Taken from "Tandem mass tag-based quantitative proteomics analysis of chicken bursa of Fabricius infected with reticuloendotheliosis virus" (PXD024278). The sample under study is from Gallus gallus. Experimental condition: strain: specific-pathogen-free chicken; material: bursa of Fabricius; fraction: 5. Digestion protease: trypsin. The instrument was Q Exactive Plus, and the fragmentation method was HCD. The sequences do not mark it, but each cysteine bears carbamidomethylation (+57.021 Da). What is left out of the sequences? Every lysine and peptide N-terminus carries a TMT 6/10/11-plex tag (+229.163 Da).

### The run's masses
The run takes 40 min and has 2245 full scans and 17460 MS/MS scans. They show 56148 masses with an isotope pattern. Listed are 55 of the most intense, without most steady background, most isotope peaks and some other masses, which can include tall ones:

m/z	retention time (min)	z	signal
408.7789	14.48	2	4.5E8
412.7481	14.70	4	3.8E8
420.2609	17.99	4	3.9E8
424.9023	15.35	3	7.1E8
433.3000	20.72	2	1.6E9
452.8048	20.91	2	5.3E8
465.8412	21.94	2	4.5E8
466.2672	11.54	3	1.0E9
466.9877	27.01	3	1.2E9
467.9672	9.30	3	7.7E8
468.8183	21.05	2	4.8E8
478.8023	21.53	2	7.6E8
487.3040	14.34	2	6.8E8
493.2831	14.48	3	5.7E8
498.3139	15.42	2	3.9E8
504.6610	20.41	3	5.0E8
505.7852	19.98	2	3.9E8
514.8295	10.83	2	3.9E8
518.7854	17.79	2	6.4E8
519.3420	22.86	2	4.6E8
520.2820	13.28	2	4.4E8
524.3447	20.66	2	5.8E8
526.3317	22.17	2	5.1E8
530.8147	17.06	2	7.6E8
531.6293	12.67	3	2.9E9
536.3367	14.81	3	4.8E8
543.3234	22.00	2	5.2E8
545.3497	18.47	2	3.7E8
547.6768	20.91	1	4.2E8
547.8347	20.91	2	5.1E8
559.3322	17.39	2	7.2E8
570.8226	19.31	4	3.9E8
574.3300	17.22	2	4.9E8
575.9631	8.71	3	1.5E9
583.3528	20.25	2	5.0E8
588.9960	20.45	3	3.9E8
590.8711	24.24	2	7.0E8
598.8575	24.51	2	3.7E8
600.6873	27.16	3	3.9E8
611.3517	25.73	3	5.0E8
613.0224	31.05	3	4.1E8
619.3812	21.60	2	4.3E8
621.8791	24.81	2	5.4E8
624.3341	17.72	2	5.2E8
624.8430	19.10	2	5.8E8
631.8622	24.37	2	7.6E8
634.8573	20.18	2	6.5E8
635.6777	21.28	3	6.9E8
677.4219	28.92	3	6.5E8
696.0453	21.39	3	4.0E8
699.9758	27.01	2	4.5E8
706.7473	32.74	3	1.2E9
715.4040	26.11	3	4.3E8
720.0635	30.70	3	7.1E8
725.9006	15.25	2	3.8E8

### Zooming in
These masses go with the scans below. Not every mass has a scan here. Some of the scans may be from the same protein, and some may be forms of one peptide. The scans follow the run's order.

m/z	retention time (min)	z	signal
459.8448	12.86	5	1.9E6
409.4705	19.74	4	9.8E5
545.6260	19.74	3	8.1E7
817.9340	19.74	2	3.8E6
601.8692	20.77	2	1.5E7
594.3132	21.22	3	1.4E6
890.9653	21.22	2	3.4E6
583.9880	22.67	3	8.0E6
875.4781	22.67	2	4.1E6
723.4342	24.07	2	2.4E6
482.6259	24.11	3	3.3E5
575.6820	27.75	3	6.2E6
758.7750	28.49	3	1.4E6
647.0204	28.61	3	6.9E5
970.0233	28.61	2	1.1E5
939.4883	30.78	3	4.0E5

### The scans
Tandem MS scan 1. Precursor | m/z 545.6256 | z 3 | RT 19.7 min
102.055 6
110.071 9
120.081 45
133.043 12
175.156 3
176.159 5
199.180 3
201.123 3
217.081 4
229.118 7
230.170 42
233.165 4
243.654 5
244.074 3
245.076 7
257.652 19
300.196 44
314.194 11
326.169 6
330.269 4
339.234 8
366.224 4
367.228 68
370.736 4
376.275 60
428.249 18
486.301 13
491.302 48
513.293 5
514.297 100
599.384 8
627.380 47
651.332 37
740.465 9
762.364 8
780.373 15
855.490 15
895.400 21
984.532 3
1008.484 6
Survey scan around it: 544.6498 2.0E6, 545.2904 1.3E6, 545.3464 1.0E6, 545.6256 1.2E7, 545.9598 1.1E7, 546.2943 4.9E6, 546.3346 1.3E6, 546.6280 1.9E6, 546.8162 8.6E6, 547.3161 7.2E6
Fragment matches: y1+ +K (376.275), y2+ +D (491.302), y3+ +C (651.332), y3++ (326.169), y4+ +E (780.373), y5+ +D (895.400), y6+ +L (1008.484), b1+ +H (367.228), b2+ +F (514.297), b2++ (257.652), b3+ +I (627.380), b3++ (314.194), b4+ +L (740.465), b4++ (370.736), b5+ +D (855.490), b5++ (428.249), b6+ +E (984.532), y4-H2O+ (762.364), a1+ (339.234), a2+ (486.301), a3+ (599.384), internal-LD-CO (201.123), internal-DE-CO (217.081), internal-LD (229.118), internal-DE (245.076), immonium E (102.055), immonium H (110.071), immonium F (120.081), immonium C(cam) (133.043), tag ion (230.170)
Likeliest peptide: HFILDECDK
Estimated confidence: 0.99
Alternative assignments: none
Protein: Spliceosome RNA helicase DDX39B (DDX39B, Q5ZHZ0)

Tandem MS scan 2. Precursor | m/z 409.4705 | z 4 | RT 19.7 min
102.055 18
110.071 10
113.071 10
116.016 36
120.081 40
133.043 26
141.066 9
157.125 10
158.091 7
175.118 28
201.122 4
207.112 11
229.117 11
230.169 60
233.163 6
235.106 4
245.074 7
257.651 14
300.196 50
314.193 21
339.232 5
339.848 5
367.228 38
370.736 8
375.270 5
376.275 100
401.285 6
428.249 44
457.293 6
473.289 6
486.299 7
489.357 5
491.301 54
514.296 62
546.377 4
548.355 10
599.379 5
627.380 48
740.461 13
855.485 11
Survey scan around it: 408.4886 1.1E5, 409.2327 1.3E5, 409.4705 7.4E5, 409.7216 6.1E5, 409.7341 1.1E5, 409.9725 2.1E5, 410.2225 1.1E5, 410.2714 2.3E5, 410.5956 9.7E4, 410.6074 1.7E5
The same neutral mass as scan 1, in a different charge state and at about the same time. Shared peaks include scan 1's b3+, b3++, b4+, b4++, b5+, b5++, y1+ and y2+.
Fragment matches: y1+ +K (376.275), y2+ +D (491.301), b1+ +H (367.228), b2+ +F (514.296), b2++ (257.651), b3+ +I (627.380), b3++ (314.193), b4+ +L (740.461), b4++ (370.736), b5+ +D (855.485), b5++ (428.249), y2-H2O+ (473.289), a1+ (339.232), a2+ (486.299), a3+ (599.379), internal-LD-CO (201.122), internal-LD (229.117), internal-DE (245.074), immonium E (102.055), immonium H (110.071), immonium F (120.081), immonium C(cam) (133.043), tag ion (230.169)
Likeliest peptide: HFILDECDK
Estimated confidence: 0.99
Alternative assignments: none
Protein: Spliceosome RNA helicase DDX39B (DDX39B, Q5ZHZ0)

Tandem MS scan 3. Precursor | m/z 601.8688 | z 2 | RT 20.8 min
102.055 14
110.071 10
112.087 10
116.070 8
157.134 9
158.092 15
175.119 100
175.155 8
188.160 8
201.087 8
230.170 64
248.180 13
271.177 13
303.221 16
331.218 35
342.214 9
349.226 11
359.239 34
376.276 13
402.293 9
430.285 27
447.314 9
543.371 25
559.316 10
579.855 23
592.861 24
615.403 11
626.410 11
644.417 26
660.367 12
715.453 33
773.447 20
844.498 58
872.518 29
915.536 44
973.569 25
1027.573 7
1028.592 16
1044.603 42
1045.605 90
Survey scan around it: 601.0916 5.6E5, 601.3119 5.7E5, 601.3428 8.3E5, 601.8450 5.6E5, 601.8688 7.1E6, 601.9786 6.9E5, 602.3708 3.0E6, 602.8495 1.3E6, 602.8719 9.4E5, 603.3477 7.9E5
Fragment matches: y1+ +R (175.119), y3+ +AL (359.239), y5+ +AE (559.316), y6+ +T (660.367), y7+ +L (773.447), y8+ +V (872.518), b1+ +T (331.218), b2+ +V (430.285), b3+ +L (543.371), b4+ +T (644.417), b5+ +A (715.453), b6+ +E (844.498), b7+ +A (915.536), y1-NH3+ (158.092), y2-NH3+ (271.177), y3-NH3+ (342.214), b4-H2O+ (626.410), a1+ (303.221), a2+ (402.293), parent-H2O++ (592.861), internal-AE (201.087), immonium E (102.055), immonium R-NH3 (112.087), tag ion (230.170)
Likeliest peptide: TVLTAEALR
Estimated confidence: 0.99
Alternative assignments: none
Protein: Apoptotic protease-activating factor 1 (APAF1, A0A8V0Y7E8)

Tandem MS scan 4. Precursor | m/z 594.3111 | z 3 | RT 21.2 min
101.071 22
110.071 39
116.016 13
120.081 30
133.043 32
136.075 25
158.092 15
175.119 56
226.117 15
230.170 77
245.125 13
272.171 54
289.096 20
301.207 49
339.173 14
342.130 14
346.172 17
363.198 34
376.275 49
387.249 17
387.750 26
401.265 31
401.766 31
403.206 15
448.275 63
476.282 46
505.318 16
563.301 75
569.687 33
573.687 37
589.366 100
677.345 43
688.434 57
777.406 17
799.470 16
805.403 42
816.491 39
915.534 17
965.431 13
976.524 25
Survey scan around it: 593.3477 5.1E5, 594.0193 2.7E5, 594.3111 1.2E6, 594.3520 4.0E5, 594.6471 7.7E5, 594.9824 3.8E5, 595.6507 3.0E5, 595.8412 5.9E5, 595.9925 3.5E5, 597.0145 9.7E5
Fragment matches: y1+ +R (175.119), y3+ +TS (363.198), y4+ +I (476.282), y5+ +L (589.366), y6+ +V (688.434), y7+ +Q (816.491), y8+ +C (976.524), b1+ +A (301.207), b2+ +F (448.275), b3+ +D (563.301), b4+ +N (677.345), b5+ +Q (805.403), b6+ +C (965.431), y1-NH3+ (158.092), y2-NH3+ (245.125), y3-NH3+ (346.172), y7-NH3+ (799.470), a5+ (777.406), internal-QC (289.096), immonium Q (101.071), immonium F (120.081), immonium C(cam) (133.043), tag ion (230.170)
Likeliest peptide: AFDNQCQVLITSR
Estimated confidence: 0.99
Alternative assignments: none
Protein: Apoptotic protease-activating factor 1 (APAF1, A0A8V0Y7E8)

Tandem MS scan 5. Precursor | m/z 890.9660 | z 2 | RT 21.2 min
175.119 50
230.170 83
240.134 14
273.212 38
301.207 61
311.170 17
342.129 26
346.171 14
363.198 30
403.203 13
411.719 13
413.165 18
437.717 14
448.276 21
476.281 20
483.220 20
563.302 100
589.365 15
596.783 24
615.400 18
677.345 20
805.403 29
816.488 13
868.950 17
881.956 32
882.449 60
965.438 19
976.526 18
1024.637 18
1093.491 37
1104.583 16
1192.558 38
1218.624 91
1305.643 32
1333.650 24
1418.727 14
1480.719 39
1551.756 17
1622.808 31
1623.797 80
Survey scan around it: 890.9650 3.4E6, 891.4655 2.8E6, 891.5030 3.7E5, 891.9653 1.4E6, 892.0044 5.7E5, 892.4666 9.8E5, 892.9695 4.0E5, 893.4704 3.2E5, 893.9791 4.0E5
Same neutral mass as scan 4, in a different charge state and at about the same time. The peaks in common include scan 4's b5+, b6+, y1+, y3+, y4+, y5+, y7+ and y8+.
Fragment matches: y1+ +R (175.119), y3+ +TS (363.198), y4+ +I (476.281), y5+ +L (589.365), y7+ +QV (816.488), y8+ +C (976.526), y9+ +Q (1104.583), y10+ +N (1218.624), y11+ +D (1333.650), y12+ +F (1480.719), b1+ +A (301.207), b2+ +F (448.276), b3+ +D (563.302), b4+ +N (677.345), b5+ +Q (805.403), b6+ +C (965.438), b7+ +Q (1093.491), b8+ +V (1192.558), b9+ +L (1305.643), b10+ +I (1418.727), y3-NH3+ (346.171), a1+ (273.212), parent-H2O++ (881.956), parent-NH3++ (882.449), tag ion (230.170)
Likeliest peptide: AFDNQCQVLITSR
Estimated confidence: 0.99
Alternative assignments: none
Protein: Apoptotic protease-activating factor 1 (APAF1, A0A8V0Y7E8)

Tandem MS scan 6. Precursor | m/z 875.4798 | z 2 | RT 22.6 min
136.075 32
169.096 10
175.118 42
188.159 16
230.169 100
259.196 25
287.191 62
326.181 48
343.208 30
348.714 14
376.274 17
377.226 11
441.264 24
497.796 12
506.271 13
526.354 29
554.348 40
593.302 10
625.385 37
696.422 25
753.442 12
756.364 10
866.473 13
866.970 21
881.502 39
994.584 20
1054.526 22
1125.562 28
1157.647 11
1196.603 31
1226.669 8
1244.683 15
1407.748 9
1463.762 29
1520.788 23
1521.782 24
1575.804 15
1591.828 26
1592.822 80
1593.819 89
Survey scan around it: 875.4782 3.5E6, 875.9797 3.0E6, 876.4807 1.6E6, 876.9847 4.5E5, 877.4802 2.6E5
Fragment matches: y1+ +R (175.118), y3+ +PA (343.208), y4+ +Y (506.271), y5+ +S (593.302), y6+ +Y (756.364), y9+ +GQL (1054.526), y10+ +A (1125.562), y11+ +A (1196.603), y14+ +PGL (1463.762), b1+ +G (287.191), b3+ +PG (441.264), b4+ +L (554.348), b5+ +A (625.385), b6+ +A (696.422), b7+ +G (753.442), b8+ +Q (881.502), b9+ +L (994.584), b10+ +Y (1157.647), b11+ +S (1244.683), b12+ +Y (1407.748), y3-NH3+ (326.181), b11-H2O+ (1226.669), a1+ (259.196), a4+ (526.354), parent-H2O++ (866.473), parent-NH3++ (866.970), internal-PA (169.096), immonium Y (136.075), tag ion (230.169)
Likeliest peptide: GPGLAAGQLYSYPAR
Estimated confidence: 0.99
Alternative assignments: none
Protein: Zinc finger protein ubi-d4 (REQ, P58268)

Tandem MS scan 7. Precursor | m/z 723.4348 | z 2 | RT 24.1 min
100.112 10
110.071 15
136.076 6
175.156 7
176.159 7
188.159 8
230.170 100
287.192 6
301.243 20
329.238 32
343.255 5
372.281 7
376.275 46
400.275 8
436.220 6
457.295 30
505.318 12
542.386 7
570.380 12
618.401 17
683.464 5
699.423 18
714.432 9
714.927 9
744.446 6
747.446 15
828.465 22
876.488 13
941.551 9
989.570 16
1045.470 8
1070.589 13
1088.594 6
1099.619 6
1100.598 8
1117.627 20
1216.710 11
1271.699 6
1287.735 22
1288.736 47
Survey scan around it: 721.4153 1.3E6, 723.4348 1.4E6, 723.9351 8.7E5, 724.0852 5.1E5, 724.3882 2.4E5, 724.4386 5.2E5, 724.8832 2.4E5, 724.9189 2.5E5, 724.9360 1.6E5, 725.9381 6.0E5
Fragment matches: y1+ +K (376.275), y2+ +E (505.318), y3+ +L (618.401), y4+ +E (747.446), y5+ +E (876.488), y6+ +L (989.570), y7+ +Q (1117.627), b1+ +V (329.238), b2+ +Q (457.295), b3+ +L (570.380), b4+ +E (699.423), b5+ +E (828.465), b6+ +L (941.551), b7+ +E (1070.589), y7-H2O+ (1099.619), y7-NH3+ (1100.598), a1+ (301.243), a3+ (542.386), parent-H2O++ (714.432), parent-NH3++ (714.927), tag ion (230.170)
Likeliest peptide: VQLEELEK
Estimated confidence: 0.99
Alternative assignments: none
Protein: Coiled-coil domain containing 88A (CCDC88A, A0A8V0YXR5)

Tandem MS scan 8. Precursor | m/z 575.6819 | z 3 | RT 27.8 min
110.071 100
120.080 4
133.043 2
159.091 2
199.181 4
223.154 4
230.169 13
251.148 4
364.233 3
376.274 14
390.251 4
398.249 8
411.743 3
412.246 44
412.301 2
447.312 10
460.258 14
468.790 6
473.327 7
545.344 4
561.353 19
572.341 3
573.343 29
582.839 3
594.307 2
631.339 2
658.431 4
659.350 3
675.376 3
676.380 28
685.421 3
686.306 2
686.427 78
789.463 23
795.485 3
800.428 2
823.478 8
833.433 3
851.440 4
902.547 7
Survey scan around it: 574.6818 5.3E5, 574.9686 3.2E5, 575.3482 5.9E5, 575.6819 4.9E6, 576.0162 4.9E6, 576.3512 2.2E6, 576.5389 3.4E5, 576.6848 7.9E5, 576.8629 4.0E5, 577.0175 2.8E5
Fragment matches: y1+ +K (376.274), y2+ +A (447.312), y3+ +N (561.353), y4+ +D (676.380), y5+ +I (789.463), y6+ +L (902.547), b2+ +TE (460.258), b3+ +I (573.343), b4+ +L (686.427), b5+ +H (823.478), b5++ (412.246), b6++ +L (468.790), b8++ +ID (582.839), b10++ +NA (675.376), y4-NH3+ (659.350), a3+ (545.344), a4+ (658.431), a5+ (795.485), internal-LH-CO (223.154), internal-LH (251.148), internal-ILH (364.233), immonium H (110.071), tag ion (230.169)
Likeliest peptide: TEILHLIDNAK
Estimated confidence: 0.99
Alternative assignments: none
Protein: CCM2 scaffolding protein (CCM2, A0A8V1AA01)

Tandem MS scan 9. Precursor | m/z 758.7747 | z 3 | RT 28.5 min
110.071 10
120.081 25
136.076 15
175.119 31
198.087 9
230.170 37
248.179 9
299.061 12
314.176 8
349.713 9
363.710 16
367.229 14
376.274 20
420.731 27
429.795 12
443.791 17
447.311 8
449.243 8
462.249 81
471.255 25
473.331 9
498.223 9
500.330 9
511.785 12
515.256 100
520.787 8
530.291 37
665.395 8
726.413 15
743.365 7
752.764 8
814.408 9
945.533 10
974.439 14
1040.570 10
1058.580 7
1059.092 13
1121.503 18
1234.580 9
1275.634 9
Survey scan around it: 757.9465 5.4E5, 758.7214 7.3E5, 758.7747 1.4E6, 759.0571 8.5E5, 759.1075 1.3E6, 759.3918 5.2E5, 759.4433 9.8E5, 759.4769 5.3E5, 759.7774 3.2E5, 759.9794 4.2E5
Fragment matches: y1+ +R (175.119), y9+ (945.533), y12+ +SQD (1275.634), b4++ (443.791), b5++ +I (500.330), b8++ +SQD (665.395), parent-H2O+++ (752.764), tag ion (230.170)
Likeliest peptide: KEGLISQDGSSLEALLR
Estimated confidence: 0.90
Alternative assignments: none
Protein: Zinc finger protein ubi-d4 (REQ, P58268)
Probably mixed in: HYPVNTVIFCALDPQDR, charge 3, m/z 758.72; its peaks: y4+ (515.256), b2+ (530.291), b4+ (726.413), y6+ (743.365), y7+ (814.408), y8+ (974.439), b7+ (1040.570), y9+ (1121.503), y10+ (1234.580)

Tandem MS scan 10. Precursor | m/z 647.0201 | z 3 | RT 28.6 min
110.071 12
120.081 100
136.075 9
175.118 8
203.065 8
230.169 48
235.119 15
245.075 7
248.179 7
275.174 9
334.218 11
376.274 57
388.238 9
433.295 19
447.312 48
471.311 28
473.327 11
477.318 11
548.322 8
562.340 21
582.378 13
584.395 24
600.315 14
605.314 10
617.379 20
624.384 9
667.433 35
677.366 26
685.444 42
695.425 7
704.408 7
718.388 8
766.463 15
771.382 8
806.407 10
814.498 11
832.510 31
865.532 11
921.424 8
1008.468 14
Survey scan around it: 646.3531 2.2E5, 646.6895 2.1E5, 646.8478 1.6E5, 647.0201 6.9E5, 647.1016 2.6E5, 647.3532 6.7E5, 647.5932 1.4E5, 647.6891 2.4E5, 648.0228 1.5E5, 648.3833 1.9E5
Fragment matches: y1+ +K (376.274), y2+ +A (447.312), y3+ +D (562.340), y4+ +N[+0.9840] (677.366), y5+ +E (806.407), y6+ +D (921.424), y7+ +S (1008.468), b3+ +GLA (471.311), b4+ +I (584.395), b5+ +T (685.444), b6+ +F (832.510), b5-H2O+ (667.433), b6-H2O+ (814.498), internal-SD (203.065), internal-DE (245.075), immonium F (120.081), tag ion (230.169)
Likeliest peptide: GLAITFVSDEN[+0.9840]DAK
Estimated confidence: 0.99
Alternative assignments: none
Protein: Spliceosome RNA helicase DDX39B (DDX39B, Q5ZHZ0)

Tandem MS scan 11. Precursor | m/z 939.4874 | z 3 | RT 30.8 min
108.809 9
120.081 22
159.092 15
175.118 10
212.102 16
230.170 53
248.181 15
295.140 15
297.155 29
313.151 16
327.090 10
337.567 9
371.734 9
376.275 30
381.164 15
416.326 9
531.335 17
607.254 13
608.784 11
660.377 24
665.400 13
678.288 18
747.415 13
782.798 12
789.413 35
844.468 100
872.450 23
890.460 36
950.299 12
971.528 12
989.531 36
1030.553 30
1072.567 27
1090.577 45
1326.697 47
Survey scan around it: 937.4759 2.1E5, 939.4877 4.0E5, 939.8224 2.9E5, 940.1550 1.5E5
Fragment matches: y1+ +R (175.118), y7+ (747.415), y8+ +P (844.468), y9+ +W (1030.553), y12+ +PAQ (1326.697), b3+ +STL (531.335), b4+ +E (660.377), b5+ +E (789.413), b6+ +T (890.460), b7+ +V (989.531), b8+ +T (1090.577), b6-H2O+ (872.450), b7-H2O+ (971.528), b8-H2O+ (1072.567), internal-PN (212.102), internal-TPN-H2O (295.140), internal-PAQ (297.155), internal-TPN (313.151), immonium W (159.092), tag ion (230.170)
Likeliest peptide: STLEETVTPNTSPAQWPGMTALVR picked at isotope +1
Estimated confidence: 0.90
Alternative assignments: none
Protein: DmX-like protein 1 (DMXL1, A0A8V0Y1L8)

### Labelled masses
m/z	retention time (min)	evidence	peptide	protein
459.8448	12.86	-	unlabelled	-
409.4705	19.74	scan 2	HFILDECDK	DDX39B
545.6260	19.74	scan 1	HFILDECDK	DDX39B
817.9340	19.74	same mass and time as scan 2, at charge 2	HFILDECDK	DDX39B
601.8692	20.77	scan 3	TVLTAEALR	APAF1
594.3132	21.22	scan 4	AFDNQCQVLITSR	APAF1
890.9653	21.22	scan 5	AFDNQCQVLITSR	APAF1
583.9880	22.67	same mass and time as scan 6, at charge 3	GPGLAAGQLYSYPAR	REQ
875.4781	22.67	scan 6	GPGLAAGQLYSYPAR	REQ
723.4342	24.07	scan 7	VQLEELEK	CCDC88A
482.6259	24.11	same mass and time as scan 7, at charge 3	VQLEELEK	CCDC88A
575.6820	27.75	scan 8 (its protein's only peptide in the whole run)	TEILHLIDNAK	CCM2 (rests on one peptide)
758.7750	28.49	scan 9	KEGLISQDGSSLEALLR	REQ
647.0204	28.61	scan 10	GLAITFVSDEN[+0.9840]DAK	DDX39B
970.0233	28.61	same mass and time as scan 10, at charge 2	GLAITFVSDEN[+0.9840]DAK	DDX39B
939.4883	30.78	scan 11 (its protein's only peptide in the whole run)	STLEETVTPNTSPAQWPGMTALVR picked at isotope +1	DMXL1 (rests on one peptide)

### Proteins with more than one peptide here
- Scans 1, 2 and 10: 2 peptides of Spliceosome RNA helicase DDX39B (DDX39B, Q5ZHZ0). These scans cover residues 192-200 and 385-398 of its 428 residues.
- Scans 3, 4 and 5: 2 peptides of Apoptotic protease-activating factor 1 (APAF1, A0A8V0Y7E8). These scans cover residues 161-169 and 253-265 of its 1257 residues.
- Scans 6 and 9: 2 peptides of Zinc finger protein ubi-d4 (REQ, P58268). These scans cover residues 63-77 and 108-124 of its 405 residues.